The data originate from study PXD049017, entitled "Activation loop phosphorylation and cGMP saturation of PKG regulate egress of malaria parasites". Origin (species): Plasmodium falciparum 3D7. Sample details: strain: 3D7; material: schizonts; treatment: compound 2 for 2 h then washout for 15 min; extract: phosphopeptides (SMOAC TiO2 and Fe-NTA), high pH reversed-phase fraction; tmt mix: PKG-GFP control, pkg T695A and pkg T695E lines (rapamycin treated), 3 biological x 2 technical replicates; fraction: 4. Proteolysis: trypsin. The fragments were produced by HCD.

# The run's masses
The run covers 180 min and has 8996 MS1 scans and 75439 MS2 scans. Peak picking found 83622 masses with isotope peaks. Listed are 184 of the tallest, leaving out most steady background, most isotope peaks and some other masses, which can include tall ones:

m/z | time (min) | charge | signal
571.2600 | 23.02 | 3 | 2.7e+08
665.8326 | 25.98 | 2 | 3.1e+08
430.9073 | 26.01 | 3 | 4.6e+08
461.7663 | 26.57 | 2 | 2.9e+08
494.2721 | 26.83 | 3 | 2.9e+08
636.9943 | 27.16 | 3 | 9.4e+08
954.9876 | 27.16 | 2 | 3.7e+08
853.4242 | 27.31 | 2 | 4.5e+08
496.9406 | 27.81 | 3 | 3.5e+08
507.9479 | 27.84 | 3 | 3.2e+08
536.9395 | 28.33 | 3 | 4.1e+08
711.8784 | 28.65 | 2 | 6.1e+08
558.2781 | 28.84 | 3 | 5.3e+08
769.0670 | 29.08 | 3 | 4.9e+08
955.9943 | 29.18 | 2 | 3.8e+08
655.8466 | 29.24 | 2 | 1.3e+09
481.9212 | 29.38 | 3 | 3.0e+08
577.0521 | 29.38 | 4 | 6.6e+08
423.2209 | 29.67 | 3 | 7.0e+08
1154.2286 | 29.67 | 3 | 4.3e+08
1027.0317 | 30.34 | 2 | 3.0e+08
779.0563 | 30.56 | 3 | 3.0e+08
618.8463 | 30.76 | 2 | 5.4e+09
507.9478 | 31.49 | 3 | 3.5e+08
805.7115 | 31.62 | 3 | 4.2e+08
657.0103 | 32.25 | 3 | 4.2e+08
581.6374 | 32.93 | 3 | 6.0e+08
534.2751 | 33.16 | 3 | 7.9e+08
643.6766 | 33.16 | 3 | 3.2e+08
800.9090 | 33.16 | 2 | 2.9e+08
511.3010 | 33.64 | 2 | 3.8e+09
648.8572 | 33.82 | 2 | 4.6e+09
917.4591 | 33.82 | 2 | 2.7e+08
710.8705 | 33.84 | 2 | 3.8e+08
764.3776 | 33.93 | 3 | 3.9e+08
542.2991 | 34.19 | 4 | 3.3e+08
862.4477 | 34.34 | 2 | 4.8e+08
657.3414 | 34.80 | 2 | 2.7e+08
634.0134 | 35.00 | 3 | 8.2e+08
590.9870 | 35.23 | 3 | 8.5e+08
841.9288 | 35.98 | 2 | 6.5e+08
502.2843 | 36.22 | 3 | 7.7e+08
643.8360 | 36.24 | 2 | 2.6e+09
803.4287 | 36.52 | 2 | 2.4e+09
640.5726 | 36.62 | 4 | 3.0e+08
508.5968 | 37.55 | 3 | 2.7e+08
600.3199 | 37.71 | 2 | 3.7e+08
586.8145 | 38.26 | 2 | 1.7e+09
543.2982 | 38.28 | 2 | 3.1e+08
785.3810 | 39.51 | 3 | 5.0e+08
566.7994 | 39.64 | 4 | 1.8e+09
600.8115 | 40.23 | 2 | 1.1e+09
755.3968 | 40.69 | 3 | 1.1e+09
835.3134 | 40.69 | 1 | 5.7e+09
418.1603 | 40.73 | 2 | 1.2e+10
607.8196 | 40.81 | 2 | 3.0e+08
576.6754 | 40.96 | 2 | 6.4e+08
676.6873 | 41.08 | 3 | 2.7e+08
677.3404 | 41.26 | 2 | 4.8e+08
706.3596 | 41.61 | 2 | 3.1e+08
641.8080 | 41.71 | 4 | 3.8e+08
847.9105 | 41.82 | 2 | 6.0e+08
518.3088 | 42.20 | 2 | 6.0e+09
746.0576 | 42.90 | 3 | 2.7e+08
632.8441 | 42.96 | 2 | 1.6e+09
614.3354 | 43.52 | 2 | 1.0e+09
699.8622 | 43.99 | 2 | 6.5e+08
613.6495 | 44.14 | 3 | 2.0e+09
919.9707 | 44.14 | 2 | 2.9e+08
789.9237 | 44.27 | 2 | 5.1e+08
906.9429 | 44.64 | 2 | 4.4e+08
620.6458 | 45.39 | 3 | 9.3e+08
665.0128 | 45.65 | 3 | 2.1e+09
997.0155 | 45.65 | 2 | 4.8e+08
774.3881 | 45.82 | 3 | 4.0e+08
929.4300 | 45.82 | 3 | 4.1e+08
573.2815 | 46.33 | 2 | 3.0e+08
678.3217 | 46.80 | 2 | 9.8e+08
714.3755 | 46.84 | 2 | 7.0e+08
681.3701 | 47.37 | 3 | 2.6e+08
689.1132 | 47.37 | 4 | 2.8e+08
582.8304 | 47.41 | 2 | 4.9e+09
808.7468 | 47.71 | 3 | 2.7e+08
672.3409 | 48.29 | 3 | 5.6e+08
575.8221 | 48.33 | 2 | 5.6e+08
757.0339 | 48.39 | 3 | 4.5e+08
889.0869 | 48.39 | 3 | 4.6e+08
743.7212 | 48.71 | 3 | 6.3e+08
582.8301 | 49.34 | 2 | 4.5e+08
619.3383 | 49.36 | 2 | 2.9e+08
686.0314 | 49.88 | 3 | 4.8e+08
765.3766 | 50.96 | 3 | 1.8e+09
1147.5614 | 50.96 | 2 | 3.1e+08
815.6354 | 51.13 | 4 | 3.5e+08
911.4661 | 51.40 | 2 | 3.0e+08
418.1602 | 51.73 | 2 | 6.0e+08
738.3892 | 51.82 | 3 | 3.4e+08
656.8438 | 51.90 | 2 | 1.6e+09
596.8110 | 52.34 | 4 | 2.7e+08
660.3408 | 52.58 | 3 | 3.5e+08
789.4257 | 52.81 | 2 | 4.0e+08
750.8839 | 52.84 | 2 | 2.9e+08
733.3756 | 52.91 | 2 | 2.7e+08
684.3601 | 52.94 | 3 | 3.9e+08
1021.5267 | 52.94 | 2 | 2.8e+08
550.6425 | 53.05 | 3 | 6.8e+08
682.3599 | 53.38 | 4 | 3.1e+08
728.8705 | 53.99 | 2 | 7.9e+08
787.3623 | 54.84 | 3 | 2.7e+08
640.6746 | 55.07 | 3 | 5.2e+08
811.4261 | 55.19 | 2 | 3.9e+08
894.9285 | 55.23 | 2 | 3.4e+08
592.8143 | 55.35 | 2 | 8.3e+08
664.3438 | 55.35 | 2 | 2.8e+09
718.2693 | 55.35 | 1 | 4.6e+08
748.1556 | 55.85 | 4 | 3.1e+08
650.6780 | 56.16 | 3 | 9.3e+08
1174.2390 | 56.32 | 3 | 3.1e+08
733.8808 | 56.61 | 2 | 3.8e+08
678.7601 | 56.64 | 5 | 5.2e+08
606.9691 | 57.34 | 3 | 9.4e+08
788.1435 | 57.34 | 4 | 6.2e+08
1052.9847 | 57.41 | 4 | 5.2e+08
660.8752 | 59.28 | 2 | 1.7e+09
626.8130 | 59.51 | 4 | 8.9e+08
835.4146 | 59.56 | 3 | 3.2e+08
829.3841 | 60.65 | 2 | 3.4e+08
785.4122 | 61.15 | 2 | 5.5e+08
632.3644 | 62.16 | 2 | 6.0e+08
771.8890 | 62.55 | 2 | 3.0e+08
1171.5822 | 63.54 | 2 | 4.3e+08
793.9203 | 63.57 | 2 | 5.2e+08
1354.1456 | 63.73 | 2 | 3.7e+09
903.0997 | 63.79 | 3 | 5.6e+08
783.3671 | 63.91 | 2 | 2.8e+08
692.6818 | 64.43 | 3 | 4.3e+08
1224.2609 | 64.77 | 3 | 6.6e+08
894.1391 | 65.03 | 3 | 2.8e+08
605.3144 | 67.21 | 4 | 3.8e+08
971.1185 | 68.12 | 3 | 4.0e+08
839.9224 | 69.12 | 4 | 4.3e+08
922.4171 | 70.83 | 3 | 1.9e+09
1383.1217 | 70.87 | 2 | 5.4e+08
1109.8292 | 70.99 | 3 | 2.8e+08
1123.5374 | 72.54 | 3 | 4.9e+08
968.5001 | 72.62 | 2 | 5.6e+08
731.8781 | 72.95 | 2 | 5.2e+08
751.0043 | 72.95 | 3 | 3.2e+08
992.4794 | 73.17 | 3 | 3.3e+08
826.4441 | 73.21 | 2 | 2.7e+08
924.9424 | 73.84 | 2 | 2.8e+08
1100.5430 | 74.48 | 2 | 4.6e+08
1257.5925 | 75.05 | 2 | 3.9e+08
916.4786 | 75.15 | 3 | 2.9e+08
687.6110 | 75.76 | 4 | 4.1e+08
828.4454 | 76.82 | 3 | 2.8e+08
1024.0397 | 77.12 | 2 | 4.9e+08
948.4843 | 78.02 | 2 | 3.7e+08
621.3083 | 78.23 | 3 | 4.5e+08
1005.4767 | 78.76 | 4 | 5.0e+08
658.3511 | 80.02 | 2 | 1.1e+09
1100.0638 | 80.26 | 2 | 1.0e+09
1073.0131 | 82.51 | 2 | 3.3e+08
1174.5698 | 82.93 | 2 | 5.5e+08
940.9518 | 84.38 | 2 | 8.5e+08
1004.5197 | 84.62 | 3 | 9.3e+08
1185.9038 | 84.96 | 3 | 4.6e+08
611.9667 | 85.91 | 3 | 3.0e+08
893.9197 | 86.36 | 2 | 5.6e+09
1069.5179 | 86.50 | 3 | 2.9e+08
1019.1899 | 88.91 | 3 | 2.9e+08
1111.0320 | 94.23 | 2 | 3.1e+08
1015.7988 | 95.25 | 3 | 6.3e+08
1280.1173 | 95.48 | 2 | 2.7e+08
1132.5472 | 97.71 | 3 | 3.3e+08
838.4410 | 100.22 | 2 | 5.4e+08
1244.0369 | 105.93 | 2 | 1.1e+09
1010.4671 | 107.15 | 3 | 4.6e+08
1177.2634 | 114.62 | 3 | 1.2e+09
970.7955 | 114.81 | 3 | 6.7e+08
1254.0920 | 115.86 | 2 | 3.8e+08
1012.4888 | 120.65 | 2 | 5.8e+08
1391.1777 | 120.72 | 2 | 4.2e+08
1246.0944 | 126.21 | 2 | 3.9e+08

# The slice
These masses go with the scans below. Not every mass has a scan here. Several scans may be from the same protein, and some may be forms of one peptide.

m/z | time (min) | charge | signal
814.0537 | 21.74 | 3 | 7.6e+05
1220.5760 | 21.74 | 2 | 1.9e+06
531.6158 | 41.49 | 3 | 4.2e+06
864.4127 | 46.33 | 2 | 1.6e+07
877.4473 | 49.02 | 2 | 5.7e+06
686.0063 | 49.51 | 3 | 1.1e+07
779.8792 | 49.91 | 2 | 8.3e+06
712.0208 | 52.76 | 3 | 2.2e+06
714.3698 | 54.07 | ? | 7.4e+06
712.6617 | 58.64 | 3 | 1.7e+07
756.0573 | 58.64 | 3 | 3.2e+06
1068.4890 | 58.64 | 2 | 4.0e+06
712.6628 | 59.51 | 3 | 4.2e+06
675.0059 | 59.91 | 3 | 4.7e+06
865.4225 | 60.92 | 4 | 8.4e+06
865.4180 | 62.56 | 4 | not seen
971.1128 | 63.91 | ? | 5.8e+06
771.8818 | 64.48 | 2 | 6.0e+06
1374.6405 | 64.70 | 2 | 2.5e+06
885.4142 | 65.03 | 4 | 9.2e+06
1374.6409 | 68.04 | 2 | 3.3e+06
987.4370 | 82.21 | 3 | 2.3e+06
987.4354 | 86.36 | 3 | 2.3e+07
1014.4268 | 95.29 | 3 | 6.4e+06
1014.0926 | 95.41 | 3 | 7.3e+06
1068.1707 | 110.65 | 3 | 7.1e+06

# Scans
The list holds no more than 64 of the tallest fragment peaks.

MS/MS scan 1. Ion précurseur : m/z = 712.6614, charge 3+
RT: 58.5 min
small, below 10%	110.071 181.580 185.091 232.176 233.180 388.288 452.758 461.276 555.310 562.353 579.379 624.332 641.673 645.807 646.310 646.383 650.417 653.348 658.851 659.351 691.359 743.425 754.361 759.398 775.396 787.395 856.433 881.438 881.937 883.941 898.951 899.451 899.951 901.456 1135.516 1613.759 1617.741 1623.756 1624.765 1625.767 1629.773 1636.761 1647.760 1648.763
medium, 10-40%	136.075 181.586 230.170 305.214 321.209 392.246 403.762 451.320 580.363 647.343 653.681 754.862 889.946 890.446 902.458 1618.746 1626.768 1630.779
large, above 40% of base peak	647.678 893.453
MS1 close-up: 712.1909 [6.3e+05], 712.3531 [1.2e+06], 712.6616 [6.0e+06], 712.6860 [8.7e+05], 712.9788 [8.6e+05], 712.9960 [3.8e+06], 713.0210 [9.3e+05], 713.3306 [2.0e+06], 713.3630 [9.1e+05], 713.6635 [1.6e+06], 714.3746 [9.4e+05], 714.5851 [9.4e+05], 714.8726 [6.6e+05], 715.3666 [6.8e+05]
Sequence: [+304.2071]-SYS[+79.9663]YYS[+79.9663]DRAQK[+304.2071]
ID confidence: high
Runners-up: none
Source protein: Basal complex protein BCP1 (PF3D7_1436200, Q8ILA2)
Ions assigned: 451.320 is y1 | 579.379 is y2 | 650.417 is y3 | 403.762 is y4++ | 461.276 is y5++ | 392.246 is b1 | 555.310 is b2 | 562.353 is y2-NH3 | 452.758 is y5-NH3++ | 658.851 is y8-H3PO4++ | 624.332 is b3-H3PO4 | 787.395 is b4-H3PO4 | 136.075 is Y immonium | 305.214 is tag ion

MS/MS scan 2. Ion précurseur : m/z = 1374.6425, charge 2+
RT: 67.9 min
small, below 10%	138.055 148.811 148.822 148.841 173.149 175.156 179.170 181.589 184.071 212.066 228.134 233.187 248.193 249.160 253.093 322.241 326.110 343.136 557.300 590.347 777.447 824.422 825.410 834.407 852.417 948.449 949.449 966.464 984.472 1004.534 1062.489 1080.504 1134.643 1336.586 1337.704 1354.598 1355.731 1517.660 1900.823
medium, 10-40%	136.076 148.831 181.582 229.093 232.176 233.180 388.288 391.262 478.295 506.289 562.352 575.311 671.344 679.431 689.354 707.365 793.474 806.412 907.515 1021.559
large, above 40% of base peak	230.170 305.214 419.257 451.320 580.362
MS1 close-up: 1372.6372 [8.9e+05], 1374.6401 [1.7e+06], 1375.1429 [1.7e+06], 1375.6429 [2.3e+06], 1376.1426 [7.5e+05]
Sequence: [+304.2071]-NSS[+79.9663]NYNNSEGYINNNVEK[+304.2071]
ID confidence: moderate
Runners-up: [+304.2071]-NSSNYNNS[+79.9663]EGYINNNVEK[+304.2071] [very low]
Too few site-determining ions to place the modification firmly.
Source protein: Basal complex protein BCP1 (PF3D7_1436200, Q8ILA2)
Ions assigned (top candidate): 451.320 is y1 | 580.362 is y2 | 679.431 is y3 | 793.474 is y4 | 907.515 is y5 | 1021.559 is y6 | 1134.643 is y7 | 419.257 is b1 | 506.289 is b2 | 562.352 is y2-H2O | 1004.534 is y6-NH3 | 1337.704 is y9-NH3 | 834.407 is y12-NH3++ | 575.311 is b3-H3PO4 | 689.354 is b4-H3PO4 | 852.417 is b5-H3PO4 | 966.464 is b6-H3PO4 | 1080.504 is b7-H3PO4 | 391.262 is a1 | 478.295 is a2 | 228.134 is int. IN | 229.093 is int. NN | 343.136 is int. NNN | 136.076 is Y immonium | 305.214 is tag ion

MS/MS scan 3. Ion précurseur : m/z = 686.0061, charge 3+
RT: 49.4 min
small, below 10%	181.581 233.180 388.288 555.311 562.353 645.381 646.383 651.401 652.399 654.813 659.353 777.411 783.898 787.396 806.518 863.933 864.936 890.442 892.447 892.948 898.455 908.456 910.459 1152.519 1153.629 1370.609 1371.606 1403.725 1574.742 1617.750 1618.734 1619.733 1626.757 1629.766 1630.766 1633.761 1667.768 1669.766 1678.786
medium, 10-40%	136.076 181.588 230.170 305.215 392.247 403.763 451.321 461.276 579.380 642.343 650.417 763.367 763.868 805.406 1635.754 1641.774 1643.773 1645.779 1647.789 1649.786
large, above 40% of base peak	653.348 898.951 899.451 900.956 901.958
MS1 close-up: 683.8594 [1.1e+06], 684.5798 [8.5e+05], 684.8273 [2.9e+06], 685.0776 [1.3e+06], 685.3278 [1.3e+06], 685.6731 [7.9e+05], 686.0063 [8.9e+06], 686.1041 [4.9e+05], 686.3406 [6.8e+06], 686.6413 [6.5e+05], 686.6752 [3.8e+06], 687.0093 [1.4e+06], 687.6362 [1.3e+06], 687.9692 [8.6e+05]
Against scan 1, this peptide measures about 79.97 Da lighter. The peaks in common include that scan's b1, b2, y1, y2, y3, y4++ and y5++.
Sequence: [+304.2071]-SYSYYS[+79.9663]DRAQK[+304.2071]
ID confidence: very high
Runners-up: none
Source protein: Basal complex protein BCP1 (PF3D7_1436200, Q8ILA2)
Ions assigned: 451.321 is y1 | 579.380 is y2 | 650.417 is y3 | 806.518 is y4 | 403.763 is y4++ | 461.276 is y5++ | 392.247 is b1 | 555.311 is b2 | 642.343 is b3 | 805.406 is b4 | 562.353 is y2-NH3 | 1153.629 is y7-H3PO4 | 1403.725 is y9-H3PO4 | 783.898 is y10-H3PO4++ | 787.396 is b4-H2O | 1152.519 is b7-H3PO4 | 654.813 is b8-H3PO4++ | 777.411 is a4 | 653.348 is prec-H3PO4+++ | 136.076 is Y immonium | 305.215 is tag ion

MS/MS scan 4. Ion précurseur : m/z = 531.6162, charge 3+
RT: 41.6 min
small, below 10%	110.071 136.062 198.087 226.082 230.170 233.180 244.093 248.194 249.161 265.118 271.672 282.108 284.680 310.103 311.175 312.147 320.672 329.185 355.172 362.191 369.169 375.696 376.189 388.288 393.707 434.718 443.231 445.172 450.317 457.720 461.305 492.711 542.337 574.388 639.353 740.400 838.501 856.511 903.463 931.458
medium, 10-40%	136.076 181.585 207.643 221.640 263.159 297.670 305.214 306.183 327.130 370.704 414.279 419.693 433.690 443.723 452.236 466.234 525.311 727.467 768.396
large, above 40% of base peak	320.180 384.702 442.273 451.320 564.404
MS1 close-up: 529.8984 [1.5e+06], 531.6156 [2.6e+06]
Sequence: [+304.2071]-HT[+79.9663]NEYIK[+304.2071]
ID confidence: very high
Runners-up: none
Source protein: Basal complex protein BCP1 (PF3D7_1436200, Q8ILA2)
Ions assigned: 451.320 is y1 | 564.404 is y2 | 727.467 is y3 | 856.511 is y4 | 442.273 is b1 | 221.640 is b1++ | 312.147 is b2++ | 369.169 is b3++ | 433.690 is b4++ | 838.501 is y4-H2O | 525.311 is b2-H3PO4 | 263.159 is b2-H3PO4++ | 639.353 is b3-H3PO4 | 320.180 is b3-H3PO4++ | 768.396 is b4-H3PO4 | 384.702 is b4-H3PO4++ | 931.458 is b5-H3PO4 | 466.234 is b5-H3PO4++ | 414.279 is a1 | 226.082 is int. NE-H2O | 244.093 is int. NE | 110.071 is H immonium | 136.076 is Y immonium | 305.214 is tag ion

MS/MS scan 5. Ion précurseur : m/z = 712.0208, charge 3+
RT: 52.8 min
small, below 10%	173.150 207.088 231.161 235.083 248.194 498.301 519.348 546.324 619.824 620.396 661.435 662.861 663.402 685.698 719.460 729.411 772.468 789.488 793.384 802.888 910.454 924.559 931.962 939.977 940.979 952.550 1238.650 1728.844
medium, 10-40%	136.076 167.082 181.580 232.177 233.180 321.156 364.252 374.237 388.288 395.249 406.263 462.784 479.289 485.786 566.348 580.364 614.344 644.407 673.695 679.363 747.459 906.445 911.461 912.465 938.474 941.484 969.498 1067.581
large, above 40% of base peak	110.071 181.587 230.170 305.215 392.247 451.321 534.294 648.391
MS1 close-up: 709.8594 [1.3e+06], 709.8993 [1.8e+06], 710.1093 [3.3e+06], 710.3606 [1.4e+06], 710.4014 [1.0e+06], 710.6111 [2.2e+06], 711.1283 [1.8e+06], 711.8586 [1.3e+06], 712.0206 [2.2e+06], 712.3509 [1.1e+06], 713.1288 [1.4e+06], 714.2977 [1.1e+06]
Sequence: [+304.2071]-RSIQYN[+0.9840]GNSY[+79.9663]DK[+304.2071]
ID confidence: moderate
Runners-up: none
Source protein: Basal complex protein BCP1 (PF3D7_1436200, Q8ILA2), if the peptide is right
Ions assigned: 451.321 is y1 | 566.348 is y2 | 231.161 is b1++ | 661.435 is b3 | 789.488 is b4 | 395.249 is b4++ | 952.550 is b5 | 1067.581 is b6 | 534.294 is b6++ | 1238.650 is b8 | 619.824 is b8++ | 644.407 is b3-NH3 | 772.468 is b4-NH3 | 924.559 is a5 | 679.363 is prec-H3PO4+++ | 136.076 is Y immonium | 305.215 is tag ion

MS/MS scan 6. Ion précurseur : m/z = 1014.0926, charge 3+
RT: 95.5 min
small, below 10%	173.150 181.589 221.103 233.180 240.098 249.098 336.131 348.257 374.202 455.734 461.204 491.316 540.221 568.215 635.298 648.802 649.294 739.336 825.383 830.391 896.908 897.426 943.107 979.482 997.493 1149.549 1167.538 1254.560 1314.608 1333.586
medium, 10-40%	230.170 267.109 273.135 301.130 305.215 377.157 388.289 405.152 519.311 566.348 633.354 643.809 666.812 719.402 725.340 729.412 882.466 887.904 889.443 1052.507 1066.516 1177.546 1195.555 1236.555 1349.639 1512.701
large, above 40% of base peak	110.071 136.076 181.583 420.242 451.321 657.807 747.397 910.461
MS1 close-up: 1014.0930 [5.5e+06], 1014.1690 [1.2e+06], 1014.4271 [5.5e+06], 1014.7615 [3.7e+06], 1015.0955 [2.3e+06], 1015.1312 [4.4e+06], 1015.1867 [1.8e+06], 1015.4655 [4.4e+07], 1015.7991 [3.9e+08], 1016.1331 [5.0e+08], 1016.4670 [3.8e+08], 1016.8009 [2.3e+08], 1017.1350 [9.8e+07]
Sequence: [+304.2071]-DVNNYSS[+79.9663]EHYLS[+79.9663]DYC[+57.0215]YDK[+304.2071]
ID confidence: high
Runners-up: none
Source protein: Basal complex protein BCP1 (PF3D7_1436200, Q8ILA2)
Ions assigned: 451.321 is y1 | 566.348 is y2 | 729.412 is y3 | 889.443 is y4 | 1052.507 is y5 | 1167.538 is y6 | 420.242 is b1 | 519.311 is b2 | 633.354 is b3 | 747.397 is b4 | 910.461 is b5 | 997.493 is b6 | 1236.555 is y7-H3PO4 | 1349.639 is y8-H3PO4 | 1512.701 is y9-H3PO4 | 825.383 is y10-H3PO4++ | 979.482 is b6-H2O | 1066.516 is b7-H3PO4 | 1195.555 is b8-H3PO4 | 666.812 is b9-H3PO4++ | 491.316 is a2 | 719.402 is a4 | 882.466 is a5 | 249.098 is int. EH-H2O | 267.109 is int. EH | 273.135 is int. HY-CO | 301.130 is int. HY | 110.071 is H immonium | 136.076 is Y immonium | 305.215 is tag ion

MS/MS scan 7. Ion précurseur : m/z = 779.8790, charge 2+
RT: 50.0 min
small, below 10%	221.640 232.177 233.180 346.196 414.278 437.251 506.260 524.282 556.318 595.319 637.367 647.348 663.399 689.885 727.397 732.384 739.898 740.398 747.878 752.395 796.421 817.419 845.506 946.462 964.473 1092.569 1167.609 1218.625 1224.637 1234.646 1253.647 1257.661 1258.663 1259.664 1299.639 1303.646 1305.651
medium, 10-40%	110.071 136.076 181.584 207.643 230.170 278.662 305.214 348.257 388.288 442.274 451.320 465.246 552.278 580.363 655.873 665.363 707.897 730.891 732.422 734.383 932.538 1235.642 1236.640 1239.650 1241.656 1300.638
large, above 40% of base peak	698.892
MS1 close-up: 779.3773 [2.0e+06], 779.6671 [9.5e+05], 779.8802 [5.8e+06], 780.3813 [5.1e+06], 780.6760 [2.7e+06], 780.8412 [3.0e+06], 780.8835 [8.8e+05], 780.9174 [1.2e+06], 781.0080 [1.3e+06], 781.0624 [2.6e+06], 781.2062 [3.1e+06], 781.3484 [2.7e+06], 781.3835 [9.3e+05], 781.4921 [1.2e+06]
Sequence: [+304.2071]-C[+57.0215]SLS[+79.9663]M[+15.9949]EK[+304.2071]
ID confidence: very high
Runners-up: none
Source protein: Basal complex protein BCP1 (PF3D7_1436200, Q8ILA2)
Ions assigned: 451.320 is y1 | 580.363 is y2 | 727.397 is y3 | 465.246 is b1 | 552.278 is b2 | 665.363 is b3 | 663.399 is y3-CH4SO | 796.421 is y4-H3PO4 | 647.348 is b3-H2O | 734.383 is b4-H3PO4 | 437.251 is a1 | 524.282 is a2 | 637.367 is a3 | 730.891 is prec-H3PO4++ | 747.878 is prec-CH4SO++ | 305.214 is tag ion

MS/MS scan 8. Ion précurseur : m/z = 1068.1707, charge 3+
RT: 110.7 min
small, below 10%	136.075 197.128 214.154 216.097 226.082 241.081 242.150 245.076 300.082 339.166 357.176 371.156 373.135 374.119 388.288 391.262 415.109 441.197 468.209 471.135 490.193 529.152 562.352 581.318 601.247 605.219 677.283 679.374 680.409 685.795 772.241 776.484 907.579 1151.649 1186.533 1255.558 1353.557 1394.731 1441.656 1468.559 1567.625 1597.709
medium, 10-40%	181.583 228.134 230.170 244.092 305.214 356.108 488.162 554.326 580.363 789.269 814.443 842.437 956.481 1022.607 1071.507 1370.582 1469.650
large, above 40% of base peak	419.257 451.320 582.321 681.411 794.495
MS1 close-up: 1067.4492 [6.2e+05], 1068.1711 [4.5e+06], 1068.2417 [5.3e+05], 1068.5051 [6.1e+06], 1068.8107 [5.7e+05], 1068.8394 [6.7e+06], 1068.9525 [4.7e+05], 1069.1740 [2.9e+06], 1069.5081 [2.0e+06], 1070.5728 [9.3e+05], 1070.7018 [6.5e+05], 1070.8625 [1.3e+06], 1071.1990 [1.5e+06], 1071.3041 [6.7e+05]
Sequence: [+304.2071]-NYPYNDDS[+79.9663]DVQLNEEDIITEK[+304.2071]
ID confidence: very high
Runners-up: none
Source protein: Basal complex protein BCP1 (PF3D7_1436200, Q8ILA2)
Ions assigned: 451.320 is y1 | 580.363 is y2 | 681.411 is y3 | 794.495 is y4 | 907.579 is y5 | 1022.607 is y6 | 1151.649 is y7 | 1394.731 is y9 | 419.257 is b1 | 582.321 is b2 | 679.374 is b3 | 842.437 is b4 | 956.481 is b5 | 1071.507 is b6 | 1186.533 is b7 | 1468.559 is b9 | 1567.625 is b10 | 562.352 is y2-H2O | 776.484 is y4-H2O | 1255.558 is b8-H3PO4 | 1370.582 is b9-H3PO4 | 1469.650 is b10-H3PO4 | 1597.709 is b11-H3PO4 | 391.262 is a1 | 554.326 is a2 | 814.443 is a4 | 214.154 is int. QL-CO | 216.097 is int. NE-CO | 226.082 is int. NE-H2O | 228.134 is int. VQ | 242.150 is int. QL | 244.092 is int. NE | 245.076 is int. ED | 339.166 is int. LNE-H2O | 356.108 is int. EED-H2O | 357.176 is int. LNE | 373.135 is int. NEE | 374.119 is int. EED | 488.162 is int. NEED | 490.193 is int. PYND | 605.219 is int. PYNDD | 136.075 is Y immonium | 305.214 is tag ion

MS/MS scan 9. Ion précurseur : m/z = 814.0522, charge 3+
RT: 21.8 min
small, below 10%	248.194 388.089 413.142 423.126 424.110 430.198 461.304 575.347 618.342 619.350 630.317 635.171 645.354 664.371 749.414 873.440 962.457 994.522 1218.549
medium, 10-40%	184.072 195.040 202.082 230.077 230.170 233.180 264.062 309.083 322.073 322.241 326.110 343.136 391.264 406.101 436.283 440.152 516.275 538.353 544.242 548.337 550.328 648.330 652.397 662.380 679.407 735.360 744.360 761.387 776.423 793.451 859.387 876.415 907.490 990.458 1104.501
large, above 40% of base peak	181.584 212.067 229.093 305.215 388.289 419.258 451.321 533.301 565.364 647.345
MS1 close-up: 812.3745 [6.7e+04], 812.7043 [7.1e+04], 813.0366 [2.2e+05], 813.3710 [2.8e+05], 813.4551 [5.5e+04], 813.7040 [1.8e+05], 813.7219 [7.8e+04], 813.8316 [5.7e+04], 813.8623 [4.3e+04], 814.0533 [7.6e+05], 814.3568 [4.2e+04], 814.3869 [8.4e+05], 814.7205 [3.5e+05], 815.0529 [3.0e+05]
Sequence: [+304.2071]-NNNNDNNNNNSNNNNK[+304.2071]
ID confidence: very high
Runners-up: none
Source protein: Basal complex protein BCP1 (PF3D7_1436200, Q8ILA2)
Ions assigned: 451.321 is y1 | 565.364 is y2 | 679.407 is y3 | 793.451 is y4 | 907.490 is y5 | 994.522 is y6 | 419.258 is b1 | 533.301 is b2 | 647.345 is b3 | 761.387 is b4 | 876.415 is b5 | 990.458 is b6 | 1104.501 is b7 | 1218.549 is b8 | 548.337 is y2-NH3 | 662.380 is y3-NH3 | 776.423 is y4-NH3 | 516.275 is b2-NH3 | 630.317 is b3-NH3 | 744.360 is b4-NH3 | 859.387 is b5-NH3 | 391.264 is a1 | 619.350 is a3 | 962.457 is a6 | 184.072 is int. NS-H2O | 202.082 is int. NS | 229.093 is int. NN | 230.077 is int. ND | 343.136 is int. NNN | 305.215 is tag ion

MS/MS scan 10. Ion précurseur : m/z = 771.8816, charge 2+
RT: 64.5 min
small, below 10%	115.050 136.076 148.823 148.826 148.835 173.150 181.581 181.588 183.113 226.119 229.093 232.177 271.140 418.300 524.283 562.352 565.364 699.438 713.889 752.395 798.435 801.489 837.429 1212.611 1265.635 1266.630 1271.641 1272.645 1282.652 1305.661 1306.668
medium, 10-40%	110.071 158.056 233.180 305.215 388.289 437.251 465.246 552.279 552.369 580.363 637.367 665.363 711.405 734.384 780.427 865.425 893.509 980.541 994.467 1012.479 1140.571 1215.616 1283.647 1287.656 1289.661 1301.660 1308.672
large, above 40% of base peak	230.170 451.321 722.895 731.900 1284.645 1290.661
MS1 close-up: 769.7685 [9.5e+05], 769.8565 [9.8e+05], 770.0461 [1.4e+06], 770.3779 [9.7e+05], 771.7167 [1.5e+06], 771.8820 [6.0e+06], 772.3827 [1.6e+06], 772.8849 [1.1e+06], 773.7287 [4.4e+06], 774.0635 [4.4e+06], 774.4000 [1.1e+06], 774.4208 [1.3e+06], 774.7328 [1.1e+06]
Compared with scan 7, the neutral mass is about 15.99 Da lighter. Shared peaks include scan 7's b1, b2, b3, y1 and y2. Shifted by that mass: scan 7's y3 to 711.405.
Sequence: [+304.2071]-C[+57.0215]SLS[+79.9663]MEK[+304.2071]
ID confidence: very high
Runners-up: none
Source protein: Basal complex protein BCP1 (PF3D7_1436200, Q8ILA2)
Ions assigned: 451.321 is y1 | 580.363 is y2 | 711.405 is y3 | 465.246 is b1 | 552.279 is b2 | 665.363 is b3 | 562.352 is y2-H2O | 780.427 is y4-H3PO4 | 893.509 is y5-H3PO4 | 980.541 is y6-H3PO4 | 734.384 is b4-H3PO4 | 865.425 is b5-H3PO4 | 994.467 is b6-H3PO4 | 437.251 is a1 | 524.283 is a2 | 637.367 is a3 | 722.895 is prec-H3PO4++ | 305.215 is tag ion

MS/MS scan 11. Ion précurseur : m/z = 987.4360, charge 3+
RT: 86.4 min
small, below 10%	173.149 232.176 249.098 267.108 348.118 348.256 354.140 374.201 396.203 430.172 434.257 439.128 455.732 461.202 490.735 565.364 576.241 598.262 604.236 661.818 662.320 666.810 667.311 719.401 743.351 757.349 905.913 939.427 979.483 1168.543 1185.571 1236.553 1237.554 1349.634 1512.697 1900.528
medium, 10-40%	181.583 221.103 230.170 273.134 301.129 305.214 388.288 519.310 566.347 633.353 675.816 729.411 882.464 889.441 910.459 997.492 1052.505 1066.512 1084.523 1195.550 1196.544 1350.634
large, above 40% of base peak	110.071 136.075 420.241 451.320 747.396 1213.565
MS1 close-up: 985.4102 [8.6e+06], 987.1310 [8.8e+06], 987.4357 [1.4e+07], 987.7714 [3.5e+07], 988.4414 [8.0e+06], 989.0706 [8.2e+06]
Relative to scan 6, this peptide measures about 79.97 Da lighter. The peaks in common include scan 6's b4, b5, b6, y1, y2, y3, y4 and y5.
Sequence: [+304.2071]-DVNNYSSEHYLS[+79.9663]DYC[+57.0215]YDK[+304.2071]
ID confidence: very high
Runners-up: none
Source protein: Basal complex protein BCP1 (PF3D7_1436200, Q8ILA2)
Ions assigned: 451.320 is y1 | 566.347 is y2 | 729.411 is y3 | 889.441 is y4 | 1052.505 is y5 | 420.241 is b1 | 519.310 is b2 | 633.353 is b3 | 747.396 is b4 | 910.459 is b5 | 997.492 is b6 | 1084.523 is b7 | 1213.565 is b8 | 1350.634 is b9 | 675.816 is b9++ | 757.349 is b10++ | 1236.553 is y7-H3PO4 | 1349.634 is y8-H3PO4 | 1512.697 is y9-H3PO4 | 979.483 is b6-H2O | 1066.512 is b7-H2O | 1195.550 is b8-H2O | 1196.544 is b8-NH3 | 666.810 is b9-H2O++ | 905.913 is b13-H3PO4++ | 719.401 is a4 | 882.464 is a5 | 1185.571 is a8 | 249.098 is int. EH-H2O | 267.108 is int. EH | 273.134 is int. HY-CO | 301.129 is int. HY | 354.140 is int. SEH | 430.172 is int. EHY | 439.128 is int. DYC[+57.0215] | 110.071 is H immonium | 136.075 is Y immonium | 305.214 is tag ion | 667.311 is b9-H2O++ isotope | 1237.554 is y7-H3PO4 isotope

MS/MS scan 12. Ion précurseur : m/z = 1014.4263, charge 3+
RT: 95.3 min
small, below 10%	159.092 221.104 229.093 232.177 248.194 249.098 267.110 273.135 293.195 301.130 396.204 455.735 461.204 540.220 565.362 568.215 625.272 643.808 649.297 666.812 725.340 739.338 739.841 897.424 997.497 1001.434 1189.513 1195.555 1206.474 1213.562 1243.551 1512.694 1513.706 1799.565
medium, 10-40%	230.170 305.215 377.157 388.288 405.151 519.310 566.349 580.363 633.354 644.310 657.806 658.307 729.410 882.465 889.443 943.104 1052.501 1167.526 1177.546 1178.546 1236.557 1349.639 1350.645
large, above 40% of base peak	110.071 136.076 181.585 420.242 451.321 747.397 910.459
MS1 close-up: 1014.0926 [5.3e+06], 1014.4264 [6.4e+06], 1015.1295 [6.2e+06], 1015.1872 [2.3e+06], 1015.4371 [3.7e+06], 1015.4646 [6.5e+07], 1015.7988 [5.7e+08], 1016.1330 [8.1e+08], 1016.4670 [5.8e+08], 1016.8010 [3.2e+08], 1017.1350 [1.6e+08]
Sequence: [+304.2071]-DVNNYSS[+79.9663]EHYLS[+79.9663]DYC[+57.0215]YDK[+304.2071] picked at isotope +1
ID confidence: high
Runners-up: [+304.2071]-DVNNYSSEHY[+79.9663]LS[+79.9663]DYC[+57.0215]YDK[+304.2071] picked at isotope +1 [very low]
Too few site-determining ions to place the modification firmly.
Source protein: Basal complex protein BCP1 (PF3D7_1436200, Q8ILA2)
Ions assigned (top candidate): 451.321 is y1 | 566.349 is y2 | 729.410 is y3 | 889.443 is y4 | 1052.501 is y5 | 1167.526 is y6 | 420.242 is b1 | 519.310 is b2 | 633.354 is b3 | 747.397 is b4 | 910.459 is b5 | 997.497 is b6 | 1236.557 is y7-H3PO4 | 1349.639 is y8-H3PO4 | 1512.694 is y9-H3PO4 | 1195.555 is b8-H3PO4 | 666.812 is b9-H3PO4++ | 882.465 is a5 | 229.093 is int. NN | 249.098 is int. EH-H2O | 267.110 is int. EH | 273.135 is int. HY-CO | 301.130 is int. HY | 110.071 is H immonium | 136.076 is Y immonium | 305.215 is tag ion | 1350.645 is y8-H3PO4 isotope | 1513.706 is y9-H3PO4 isotope

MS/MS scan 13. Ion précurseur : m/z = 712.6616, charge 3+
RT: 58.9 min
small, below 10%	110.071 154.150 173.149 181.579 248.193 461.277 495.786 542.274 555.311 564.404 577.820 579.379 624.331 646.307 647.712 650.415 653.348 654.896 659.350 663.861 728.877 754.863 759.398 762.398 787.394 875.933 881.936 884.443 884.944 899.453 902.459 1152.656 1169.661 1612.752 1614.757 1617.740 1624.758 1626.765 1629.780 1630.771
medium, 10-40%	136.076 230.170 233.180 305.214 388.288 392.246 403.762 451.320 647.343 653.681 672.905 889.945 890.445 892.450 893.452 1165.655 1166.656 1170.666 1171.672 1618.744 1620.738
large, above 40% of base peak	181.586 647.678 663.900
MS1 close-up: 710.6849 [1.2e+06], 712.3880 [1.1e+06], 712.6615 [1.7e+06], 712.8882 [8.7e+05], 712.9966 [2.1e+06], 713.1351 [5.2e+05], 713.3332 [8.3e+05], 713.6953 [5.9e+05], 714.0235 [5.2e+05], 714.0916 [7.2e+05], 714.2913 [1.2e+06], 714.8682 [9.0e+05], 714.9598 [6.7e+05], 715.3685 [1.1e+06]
Same precursor as scan 1 and at about the same time. The peaks in common include that scan's b1, b2, y1, y2, y3, y4++ and y5++.
Sequence: [+304.2071]-SYS[+79.9663]YYS[+79.9663]DRAQK[+304.2071]
ID confidence: moderate
Runners-up: none
Source protein: Basal complex protein BCP1 (PF3D7_1436200, Q8ILA2), if the peptide is right
Ions assigned: 451.320 is y1 | 579.379 is y2 | 650.415 is y3 | 403.762 is y4++ | 461.277 is y5++ | 392.246 is b1 | 555.311 is b2 | 495.786 is y6-H3PO4++ | 624.331 is b3-H3PO4 | 787.394 is b4-H3PO4 | 136.076 is Y immonium | 305.214 is tag ion

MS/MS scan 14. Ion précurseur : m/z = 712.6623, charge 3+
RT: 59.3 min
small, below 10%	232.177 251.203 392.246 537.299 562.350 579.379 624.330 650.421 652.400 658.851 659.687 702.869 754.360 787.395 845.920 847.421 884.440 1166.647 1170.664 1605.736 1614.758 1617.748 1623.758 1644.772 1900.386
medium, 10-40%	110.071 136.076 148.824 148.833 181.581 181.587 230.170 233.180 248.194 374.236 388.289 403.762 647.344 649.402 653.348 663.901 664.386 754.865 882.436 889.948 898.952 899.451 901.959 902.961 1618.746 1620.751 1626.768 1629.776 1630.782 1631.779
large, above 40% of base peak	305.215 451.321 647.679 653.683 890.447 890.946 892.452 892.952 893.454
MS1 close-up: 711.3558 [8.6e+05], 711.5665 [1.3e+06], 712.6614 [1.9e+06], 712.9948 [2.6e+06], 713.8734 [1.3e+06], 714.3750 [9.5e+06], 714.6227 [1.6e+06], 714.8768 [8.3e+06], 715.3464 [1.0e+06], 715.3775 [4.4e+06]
The same precursor as scan 1. Recurring here: scan 1's b1, y1, y2, y3 and y4++.
Sequence: [+304.2071]-SYS[+79.9663]YYS[+79.9663]DRAQK[+304.2071]
ID confidence: moderate
Runners-up: [+304.2071]-SYS[+79.9663]YY[+79.9663]SDRAQK[+304.2071] [very low]
Too few site-determining ions to place the modification firmly.
Source protein: Basal complex protein BCP1 (PF3D7_1436200, Q8ILA2)
Ions assigned (top candidate): 451.321 is y1 | 579.379 is y2 | 650.421 is y3 | 403.762 is y4++ | 392.246 is b1 | 562.350 is y2-NH3 | 658.851 is y8-H3PO4++ | 537.299 is b2-H2O | 624.330 is b3-H3PO4 | 787.395 is b4-H3PO4 | 136.076 is Y immonium | 305.215 is tag ion

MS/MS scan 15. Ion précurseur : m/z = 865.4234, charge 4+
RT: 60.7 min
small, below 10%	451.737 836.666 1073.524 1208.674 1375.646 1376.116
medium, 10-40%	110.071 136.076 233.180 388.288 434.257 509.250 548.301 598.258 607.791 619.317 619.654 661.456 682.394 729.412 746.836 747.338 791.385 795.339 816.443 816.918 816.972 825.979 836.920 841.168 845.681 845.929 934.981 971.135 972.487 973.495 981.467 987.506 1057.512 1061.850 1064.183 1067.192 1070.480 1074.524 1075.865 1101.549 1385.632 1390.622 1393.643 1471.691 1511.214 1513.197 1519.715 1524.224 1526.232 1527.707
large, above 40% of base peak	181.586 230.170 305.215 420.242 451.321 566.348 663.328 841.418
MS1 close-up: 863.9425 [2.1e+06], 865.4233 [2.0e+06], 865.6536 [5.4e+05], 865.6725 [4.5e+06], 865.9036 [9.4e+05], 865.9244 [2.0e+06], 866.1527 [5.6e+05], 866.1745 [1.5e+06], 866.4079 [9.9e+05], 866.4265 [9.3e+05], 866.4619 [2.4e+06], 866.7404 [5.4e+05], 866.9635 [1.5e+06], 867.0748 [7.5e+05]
Sequence: [+304.2071]-ENDQYDEK[+304.2071]RS[+79.9663]IQYNGNSYDK[+304.2071]
ID confidence: moderate
Runners-up: [+304.2071]-ENDQY[+79.9663]DEK[+304.2071]RSIQYNGNSYDK[+304.2071] [very low]
Too few site-determining ions to place the modification firmly.
Source protein: Basal complex protein BCP1 (PF3D7_1436200, Q8ILA2)
Ions assigned (top candidate): 451.321 is y1 | 566.348 is y2 | 729.412 is y3 | 816.443 is y4 | 987.506 is y6 | 1101.549 is y7 | 971.135 is y18+++ | 434.257 is b1 | 548.301 is b2 | 663.328 is b3 | 791.385 is b4 | 1375.646 is y9-NH3 | 136.076 is Y immonium | 305.215 is tag ion

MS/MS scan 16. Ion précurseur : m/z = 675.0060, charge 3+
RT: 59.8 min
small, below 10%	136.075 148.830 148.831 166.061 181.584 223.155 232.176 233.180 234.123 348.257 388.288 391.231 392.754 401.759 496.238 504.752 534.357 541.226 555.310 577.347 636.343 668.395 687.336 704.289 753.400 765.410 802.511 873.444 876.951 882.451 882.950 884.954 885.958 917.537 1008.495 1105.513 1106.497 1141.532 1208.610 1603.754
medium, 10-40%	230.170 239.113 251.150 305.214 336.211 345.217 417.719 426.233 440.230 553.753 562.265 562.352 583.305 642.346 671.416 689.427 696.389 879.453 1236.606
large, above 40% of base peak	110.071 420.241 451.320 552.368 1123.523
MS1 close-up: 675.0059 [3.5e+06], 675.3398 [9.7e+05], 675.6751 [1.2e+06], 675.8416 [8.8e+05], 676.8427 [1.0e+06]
Sequence: [+304.2071]-DYIS[+79.9663]NEDIHTK[+304.2071]
ID confidence: very high
Runners-up: none
Source protein: Basal complex protein BCP1 (PF3D7_1436200, Q8ILA2)
Ions assigned: 451.320 is y1 | 552.368 is y2 | 689.427 is y3 | 345.217 is y3++ | 802.511 is y4 | 401.759 is y4++ | 917.537 is y5 | 420.241 is b1 | 583.305 is b2 | 696.389 is b3 | 534.357 is y2-H2O | 671.416 is y3-H2O | 336.211 is y3-H2O++ | 392.754 is y4-H2O++ | 753.400 is y10-H3PO4++ | 765.410 is b4-H3PO4 | 879.453 is b5-H3PO4 | 1008.495 is b6-H3PO4 | 1123.523 is b7-H3PO4 | 1236.606 is b8-H3PO4 | 687.336 is b9-H3PO4++ | 555.310 is a2 | 668.395 is a3 | 642.346 is prec-H3PO4+++ | 223.155 is int. IH-CO | 239.113 is int. HT | 251.150 is int. IH | 110.071 is H immonium | 136.075 is Y immonium | 305.214 is tag ion

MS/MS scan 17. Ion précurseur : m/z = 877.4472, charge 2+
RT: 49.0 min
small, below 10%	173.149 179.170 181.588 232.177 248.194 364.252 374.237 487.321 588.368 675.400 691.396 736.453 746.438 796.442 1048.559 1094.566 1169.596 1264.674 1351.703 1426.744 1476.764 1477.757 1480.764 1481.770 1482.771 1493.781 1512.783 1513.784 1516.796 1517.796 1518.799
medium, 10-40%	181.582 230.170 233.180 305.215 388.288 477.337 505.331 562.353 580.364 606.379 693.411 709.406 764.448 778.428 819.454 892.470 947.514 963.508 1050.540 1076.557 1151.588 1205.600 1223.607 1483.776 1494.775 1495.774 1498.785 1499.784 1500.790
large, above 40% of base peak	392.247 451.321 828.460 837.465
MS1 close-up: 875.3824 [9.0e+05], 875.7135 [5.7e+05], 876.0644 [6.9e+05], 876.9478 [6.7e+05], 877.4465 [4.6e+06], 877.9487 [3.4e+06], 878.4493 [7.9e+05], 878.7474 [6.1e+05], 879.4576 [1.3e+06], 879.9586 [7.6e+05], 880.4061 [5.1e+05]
Sequence: [+304.2071]-SITSANS[+79.9663]EEK[+304.2071]
ID confidence: very high
Runners-up: none
Source protein: Basal complex protein BCP1 (PF3D7_1436200, Q8ILA2)
Ions assigned: 451.321 is y1 | 580.364 is y2 | 709.406 is y3 | 392.247 is b1 | 505.331 is b2 | 606.379 is b3 | 693.411 is b4 | 764.448 is b5 | 562.353 is y2-H2O | 691.396 is y3-H2O | 778.428 is y4-H3PO4 | 892.470 is y5-H3PO4 | 963.508 is y6-H3PO4 | 1050.540 is y7-H3PO4 | 1151.588 is y8-H3PO4 | 1264.674 is y9-H3PO4 | 487.321 is b2-H2O | 588.368 is b3-H2O | 675.400 is b4-H2O | 746.438 is b5-H2O | 947.514 is b7-H3PO4 | 1076.557 is b8-H3PO4 | 1205.600 is b9-H3PO4 | 364.252 is a1 | 477.337 is a2 | 736.453 is a5 | 828.460 is prec-H3PO4++ | 305.215 is tag ion

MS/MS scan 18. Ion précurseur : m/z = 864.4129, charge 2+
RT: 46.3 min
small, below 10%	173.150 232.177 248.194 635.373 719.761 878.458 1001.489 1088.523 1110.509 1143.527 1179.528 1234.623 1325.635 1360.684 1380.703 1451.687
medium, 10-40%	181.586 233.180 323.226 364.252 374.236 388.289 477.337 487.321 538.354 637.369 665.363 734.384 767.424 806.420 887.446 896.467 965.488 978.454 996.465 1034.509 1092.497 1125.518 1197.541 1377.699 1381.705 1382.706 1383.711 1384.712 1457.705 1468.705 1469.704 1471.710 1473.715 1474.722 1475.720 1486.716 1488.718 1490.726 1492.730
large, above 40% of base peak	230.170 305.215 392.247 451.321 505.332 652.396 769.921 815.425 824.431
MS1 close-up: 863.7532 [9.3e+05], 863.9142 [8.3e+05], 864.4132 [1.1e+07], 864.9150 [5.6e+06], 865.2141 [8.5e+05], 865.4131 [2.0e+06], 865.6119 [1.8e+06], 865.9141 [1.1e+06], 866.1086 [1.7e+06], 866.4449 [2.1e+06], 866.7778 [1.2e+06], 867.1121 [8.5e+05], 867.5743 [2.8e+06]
Sequence: [+304.2071]-SIC[+57.0215]S[+79.9663]EDNSK[+304.2071]
ID confidence: very high
Runners-up: none
Source protein: Basal complex protein BCP1 (PF3D7_1436200, Q8ILA2)
Ions assigned: 451.321 is y1 | 538.354 is y2 | 652.396 is y3 | 767.424 is y4 | 896.467 is y5 | 392.247 is b1 | 505.332 is b2 | 665.363 is b3 | 635.373 is y3-NH3 | 878.458 is y5-H2O | 965.488 is y6-H3PO4 | 1125.518 is y7-H3PO4 | 487.321 is b2-H2O | 734.384 is b4-H3PO4 | 978.454 is b6-H3PO4 | 1092.497 is b7-H3PO4 | 1179.528 is b8-H3PO4 | 364.252 is a1 | 477.337 is a2 | 637.369 is a3 | 815.425 is prec-H3PO4++ | 305.215 is tag ion

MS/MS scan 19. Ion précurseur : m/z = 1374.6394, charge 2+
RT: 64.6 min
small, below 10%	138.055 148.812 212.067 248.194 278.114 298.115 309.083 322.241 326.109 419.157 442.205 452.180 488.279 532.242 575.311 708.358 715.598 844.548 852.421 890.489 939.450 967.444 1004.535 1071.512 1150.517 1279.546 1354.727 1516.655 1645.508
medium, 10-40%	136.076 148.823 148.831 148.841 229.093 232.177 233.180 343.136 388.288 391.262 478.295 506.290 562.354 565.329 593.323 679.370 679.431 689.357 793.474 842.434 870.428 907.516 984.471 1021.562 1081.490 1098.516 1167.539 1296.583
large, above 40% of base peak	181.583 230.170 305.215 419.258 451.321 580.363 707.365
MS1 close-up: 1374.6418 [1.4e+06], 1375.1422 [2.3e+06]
Sequence: [+304.2071]-NSSNYNNS[+79.9663]EGYINNNVEK[+304.2071]
ID confidence: very high
Runners-up: none
Source protein: Basal complex protein BCP1 (PF3D7_1436200, Q8ILA2)
Ions assigned: 451.321 is y1 | 580.363 is y2 | 679.431 is y3 | 793.474 is y4 | 907.516 is y5 | 1021.562 is y6 | 1354.727 is y9 | 419.258 is b1 | 506.290 is b2 | 593.323 is b3 | 707.365 is b4 | 870.428 is b5 | 984.471 is b6 | 1098.516 is b7 | 562.354 is y2-H2O | 890.489 is y5-NH3 | 1004.535 is y6-NH3 | 488.279 is b2-H2O | 575.311 is b3-H2O | 689.357 is b4-H2O | 852.421 is b5-H2O | 967.444 is b6-NH3 | 1081.490 is b7-NH3 | 1167.539 is b8-H3PO4 | 1296.583 is b9-H3PO4 | 1516.655 is b11-H3PO4 | 391.262 is a1 | 478.295 is a2 | 565.329 is a3 | 679.370 is a4 | 842.434 is a5 | 229.093 is int. NN | 278.114 is int. NY | 343.136 is int. NNN | 442.205 is int. NNNV | 452.180 is int. SSNY | 136.076 is Y immonium | 305.215 is tag ion

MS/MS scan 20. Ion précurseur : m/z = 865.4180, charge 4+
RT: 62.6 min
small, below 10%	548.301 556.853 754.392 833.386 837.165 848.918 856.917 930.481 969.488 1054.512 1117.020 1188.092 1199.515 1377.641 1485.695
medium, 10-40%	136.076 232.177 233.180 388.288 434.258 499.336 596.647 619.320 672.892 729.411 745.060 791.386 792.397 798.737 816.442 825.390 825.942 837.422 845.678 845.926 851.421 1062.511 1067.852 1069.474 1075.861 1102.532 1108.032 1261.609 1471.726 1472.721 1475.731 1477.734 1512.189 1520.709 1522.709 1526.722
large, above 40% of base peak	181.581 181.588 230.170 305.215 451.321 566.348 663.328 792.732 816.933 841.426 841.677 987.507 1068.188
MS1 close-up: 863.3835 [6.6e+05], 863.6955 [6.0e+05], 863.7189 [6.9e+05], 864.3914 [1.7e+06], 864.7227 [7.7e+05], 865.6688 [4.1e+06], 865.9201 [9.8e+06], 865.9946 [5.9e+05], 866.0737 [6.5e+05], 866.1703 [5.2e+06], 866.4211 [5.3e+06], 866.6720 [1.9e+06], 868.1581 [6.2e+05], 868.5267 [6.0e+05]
Sequence: [+304.2071]-ENDQYDEK[+304.2071]RS[+79.9663]IQYNGNSYDK[+304.2071]
ID confidence: moderate
Runners-up: [+304.2071]-ENDQYDEK[+304.2071]RSIQY[+79.9663]NGNSYDK[+304.2071] [very low]
Too few site-determining ions to place the modification firmly.
Source protein: Basal complex protein BCP1 (PF3D7_1436200, Q8ILA2)
Ions assigned (top candidate): 451.321 is y1 | 566.348 is y2 | 729.411 is y3 | 816.442 is y4 | 930.481 is y5 | 987.507 is y6 | 754.392 is y13+++ | 434.258 is b1 | 548.301 is b2 | 663.328 is b3 | 791.386 is b4 | 1069.474 is b6 | 136.076 is Y immonium | 305.215 is tag ion

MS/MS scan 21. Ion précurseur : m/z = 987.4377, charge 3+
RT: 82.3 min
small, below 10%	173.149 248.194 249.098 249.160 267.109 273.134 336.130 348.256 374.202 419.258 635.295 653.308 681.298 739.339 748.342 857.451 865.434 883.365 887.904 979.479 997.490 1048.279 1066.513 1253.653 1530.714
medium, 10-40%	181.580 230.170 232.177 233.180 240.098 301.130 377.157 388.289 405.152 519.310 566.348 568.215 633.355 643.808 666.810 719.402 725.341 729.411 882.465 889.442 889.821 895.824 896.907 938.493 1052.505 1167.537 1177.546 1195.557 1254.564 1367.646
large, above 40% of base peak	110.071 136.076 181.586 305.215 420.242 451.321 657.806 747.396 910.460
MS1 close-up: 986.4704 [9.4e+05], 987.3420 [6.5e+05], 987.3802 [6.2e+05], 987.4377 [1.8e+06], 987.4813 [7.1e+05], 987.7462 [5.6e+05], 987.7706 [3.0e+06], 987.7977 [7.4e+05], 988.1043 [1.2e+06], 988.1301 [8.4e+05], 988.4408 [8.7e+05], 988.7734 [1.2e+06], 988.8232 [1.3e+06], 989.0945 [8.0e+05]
The same precursor as scan 11, but 4 min earlier. A modification may sit on another residue here, which would move the fragments between the two sites. Shared peaks include scan 11's b4, b5, b6, y1, y2, y3, y4 and y5.
Sequence: [+304.2071]-DVNNYSS[+79.9663]EHYLSDYC[+57.0215]YDK[+304.2071]
ID confidence: high
Runners-up: none
Source protein: Basal complex protein BCP1 (PF3D7_1436200, Q8ILA2)
Ions assigned: 451.321 is y1 | 566.348 is y2 | 729.411 is y3 | 889.442 is y4 | 1052.505 is y5 | 1167.537 is y6 | 1254.564 is y7 | 1367.646 is y8 | 1530.714 is y9 | 420.242 is b1 | 519.310 is b2 | 633.355 is b3 | 747.396 is b4 | 910.460 is b5 | 997.490 is b6 | 979.479 is b6-H2O | 1066.513 is b7-H3PO4 | 1195.557 is b8-H3PO4 | 666.810 is b9-H3PO4++ | 748.342 is b10-H3PO4++ | 719.402 is a4 | 882.465 is a5 | 249.098 is int. EH-H2O | 267.109 is int. EH | 273.134 is int. HY-CO | 301.130 is int. HY | 110.071 is H immonium | 136.076 is Y immonium | 305.215 is tag ion

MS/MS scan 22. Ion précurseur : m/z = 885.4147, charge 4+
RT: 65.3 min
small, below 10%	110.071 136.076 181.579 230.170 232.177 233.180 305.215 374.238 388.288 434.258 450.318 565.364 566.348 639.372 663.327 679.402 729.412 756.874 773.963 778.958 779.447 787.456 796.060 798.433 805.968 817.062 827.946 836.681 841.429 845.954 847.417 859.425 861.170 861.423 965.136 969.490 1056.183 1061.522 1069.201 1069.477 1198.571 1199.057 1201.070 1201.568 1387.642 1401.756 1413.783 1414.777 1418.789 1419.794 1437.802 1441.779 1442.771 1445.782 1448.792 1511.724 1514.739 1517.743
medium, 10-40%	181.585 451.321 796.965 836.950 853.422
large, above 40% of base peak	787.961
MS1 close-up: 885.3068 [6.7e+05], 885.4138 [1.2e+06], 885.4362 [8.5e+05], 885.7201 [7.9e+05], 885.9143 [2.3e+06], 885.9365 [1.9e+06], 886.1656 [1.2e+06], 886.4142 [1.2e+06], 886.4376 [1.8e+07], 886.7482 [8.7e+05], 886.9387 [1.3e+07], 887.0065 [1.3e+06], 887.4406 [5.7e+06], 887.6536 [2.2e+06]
Sequence: [+304.2071]-ENDQYDEK[+304.2071]RS[+79.9663]IQYNGNS[+79.9663]YDK[+304.2071]
ID confidence: low
Runners-up: [+304.2071]-ENDQYDEK[+304.2071]RSIQY[+79.9663]NGNS[+79.9663]YDK[+304.2071] [very low]
Too few site-determining ions to place the modification firmly.
Source protein: Basal complex protein BCP1 (PF3D7_1436200, Q8ILA2)
Ions assigned (top candidate): 451.321 is y1 | 566.348 is y2 | 729.412 is y3 | 434.258 is b1 | 663.327 is b3 | 1069.477 is b6 | 798.433 is y4-H3PO4 | 969.490 is y6-H3PO4 | 136.076 is Y immonium | 305.215 is tag ion

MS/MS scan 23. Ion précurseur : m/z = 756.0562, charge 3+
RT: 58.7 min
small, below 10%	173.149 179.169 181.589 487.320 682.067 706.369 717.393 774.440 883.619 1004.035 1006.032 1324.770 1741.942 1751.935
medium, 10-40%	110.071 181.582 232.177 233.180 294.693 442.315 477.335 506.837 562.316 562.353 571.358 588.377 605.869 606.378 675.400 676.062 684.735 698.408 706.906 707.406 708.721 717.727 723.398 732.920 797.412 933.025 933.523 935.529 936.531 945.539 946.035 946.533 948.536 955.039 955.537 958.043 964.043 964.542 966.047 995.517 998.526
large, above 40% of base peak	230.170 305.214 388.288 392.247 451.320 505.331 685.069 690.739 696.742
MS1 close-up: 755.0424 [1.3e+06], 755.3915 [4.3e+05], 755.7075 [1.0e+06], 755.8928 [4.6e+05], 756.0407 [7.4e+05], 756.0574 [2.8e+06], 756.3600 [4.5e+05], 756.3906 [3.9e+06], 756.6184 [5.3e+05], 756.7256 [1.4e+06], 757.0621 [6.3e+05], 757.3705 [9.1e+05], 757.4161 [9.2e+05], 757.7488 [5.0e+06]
Relative to scan 17, the neutral mass is about 512.27 Da heavier. Recurring here: that scan's b1, b2, b3 and y1.
Sequence: [+304.2071]-SITS[+79.9663]ANS[+79.9663]EEK[+304.2071]K[+304.2071]
ID confidence: very high
Runners-up: none
Source protein: Basal complex protein BCP1 (PF3D7_1436200, Q8ILA2)
Ions assigned: 451.320 is y1 | 883.619 is y2 | 442.315 is y2++ | 506.837 is y3++ | 571.358 is y4++ | 392.247 is b1 | 505.331 is b2 | 606.378 is b3 | 562.353 is y4-H2O++ | 605.869 is y5-H3PO4++ | 1324.770 is y6-H3PO4 | 698.408 is y7-H3PO4++ | 487.320 is b2-H2O | 675.400 is b4-H3PO4 | 477.335 is a2 | 723.398 is prec-H3PO4+++ | 305.214 is tag ion

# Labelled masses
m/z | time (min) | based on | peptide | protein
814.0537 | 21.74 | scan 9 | [+304.2071]-NNNNDNNNNNSNNNNK[+304.2071] | Basal complex protein BCP1 (Q8ILA2)
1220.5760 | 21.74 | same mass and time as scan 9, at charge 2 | [+304.2071]-NNNNDNNNNNSNNNNK[+304.2071] | Basal complex protein BCP1 (Q8ILA2)
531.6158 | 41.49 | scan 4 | [+304.2071]-HT[+79.9663]NEYIK[+304.2071] | Basal complex protein BCP1 (Q8ILA2)
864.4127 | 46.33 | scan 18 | [+304.2071]-SIC[+57.0215]S[+79.9663]EDNSK[+304.2071] | Basal complex protein BCP1 (Q8ILA2)
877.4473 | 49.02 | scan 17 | [+304.2071]-SITSANS[+79.9663]EEK[+304.2071] | Basal complex protein BCP1 (Q8ILA2)
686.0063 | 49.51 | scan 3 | [+304.2071]-SYSYYS[+79.9663]DRAQK[+304.2071] | Basal complex protein BCP1 (Q8ILA2)
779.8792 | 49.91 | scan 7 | [+304.2071]-C[+57.0215]SLS[+79.9663]M[+15.9949]EK[+304.2071] | Basal complex protein BCP1 (Q8ILA2)
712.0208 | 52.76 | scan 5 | [+304.2071]-RSIQYN[+0.9840]GNSY[+79.9663]DK[+304.2071] (uncertain) | Basal complex protein BCP1 (Q8ILA2), if the peptide is right
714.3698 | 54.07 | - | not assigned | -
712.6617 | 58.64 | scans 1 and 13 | [+304.2071]-SYS[+79.9663]YYS[+79.9663]DRAQK[+304.2071] | Basal complex protein BCP1 (Q8ILA2)
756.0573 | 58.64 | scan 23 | [+304.2071]-SITS[+79.9663]ANS[+79.9663]EEK[+304.2071]K[+304.2071] | Basal complex protein BCP1 (Q8ILA2)
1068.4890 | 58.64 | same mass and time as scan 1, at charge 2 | [+304.2071]-SYS[+79.9663]YYS[+79.9663]DRAQK[+304.2071] | Basal complex protein BCP1 (Q8ILA2)
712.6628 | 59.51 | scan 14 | [+304.2071]-SYS[+79.9663]YYS[+79.9663]DRAQK[+304.2071] (site uncertain) | Basal complex protein BCP1 (Q8ILA2)
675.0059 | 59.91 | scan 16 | [+304.2071]-DYIS[+79.9663]NEDIHTK[+304.2071] | Basal complex protein BCP1 (Q8ILA2)
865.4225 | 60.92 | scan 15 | [+304.2071]-ENDQYDEK[+304.2071]RS[+79.9663]IQYNGNSYDK[+304.2071] (site uncertain) | Basal complex protein BCP1 (Q8ILA2)
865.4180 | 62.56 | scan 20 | [+304.2071]-ENDQYDEK[+304.2071]RS[+79.9663]IQYNGNSYDK[+304.2071] (site uncertain) | Basal complex protein BCP1 (Q8ILA2)
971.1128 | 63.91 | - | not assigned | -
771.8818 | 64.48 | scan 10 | [+304.2071]-C[+57.0215]SLS[+79.9663]MEK[+304.2071] | Basal complex protein BCP1 (Q8ILA2)
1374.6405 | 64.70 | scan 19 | [+304.2071]-NSSNYNNS[+79.9663]EGYINNNVEK[+304.2071] | Basal complex protein BCP1 (Q8ILA2)
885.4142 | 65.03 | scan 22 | [+304.2071]-ENDQYDEK[+304.2071]RS[+79.9663]IQYNGNS[+79.9663]YDK[+304.2071] (site uncertain) | Basal complex protein BCP1 (Q8ILA2)
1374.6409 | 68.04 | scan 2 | [+304.2071]-NSS[+79.9663]NYNNSEGYINNNVEK[+304.2071] (site uncertain) | Basal complex protein BCP1 (Q8ILA2)
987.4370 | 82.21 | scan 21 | [+304.2071]-DVNNYSS[+79.9663]EHYLSDYC[+57.0215]YDK[+304.2071] | Basal complex protein BCP1 (Q8ILA2)
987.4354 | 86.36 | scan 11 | [+304.2071]-DVNNYSSEHYLS[+79.9663]DYC[+57.0215]YDK[+304.2071] | Basal complex protein BCP1 (Q8ILA2)
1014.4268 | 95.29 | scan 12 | [+304.2071]-DVNNYSS[+79.9663]EHYLS[+79.9663]DYC[+57.0215]YDK[+304.2071] picked at isotope +1 (site uncertain) | Basal complex protein BCP1 (Q8ILA2)
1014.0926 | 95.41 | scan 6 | [+304.2071]-DVNNYSS[+79.9663]EHYLS[+79.9663]DYC[+57.0215]YDK[+304.2071] | Basal complex protein BCP1 (Q8ILA2)
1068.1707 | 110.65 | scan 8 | [+304.2071]-NYPYNDDS[+79.9663]DVQLNEEDIITEK[+304.2071] | Basal complex protein BCP1 (Q8ILA2)

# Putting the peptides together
- Scans 1, 2, 3, 4, 6, 7, 8, 9, 10, 11, 12, 14, 15, 16, 17, 18, 19, 20, 21, 22 and 23: 12 peptides of Basal complex protein BCP1 (PF3D7_1436200, Q8ILA2). These scans cover residues 830-896, 903-911, 925-935, 1052-1058, 1148-1168, 1762-1777, 1805-1815 and 1826-1832 of its 2269 residues. Scans 5 and 13 may belong here too.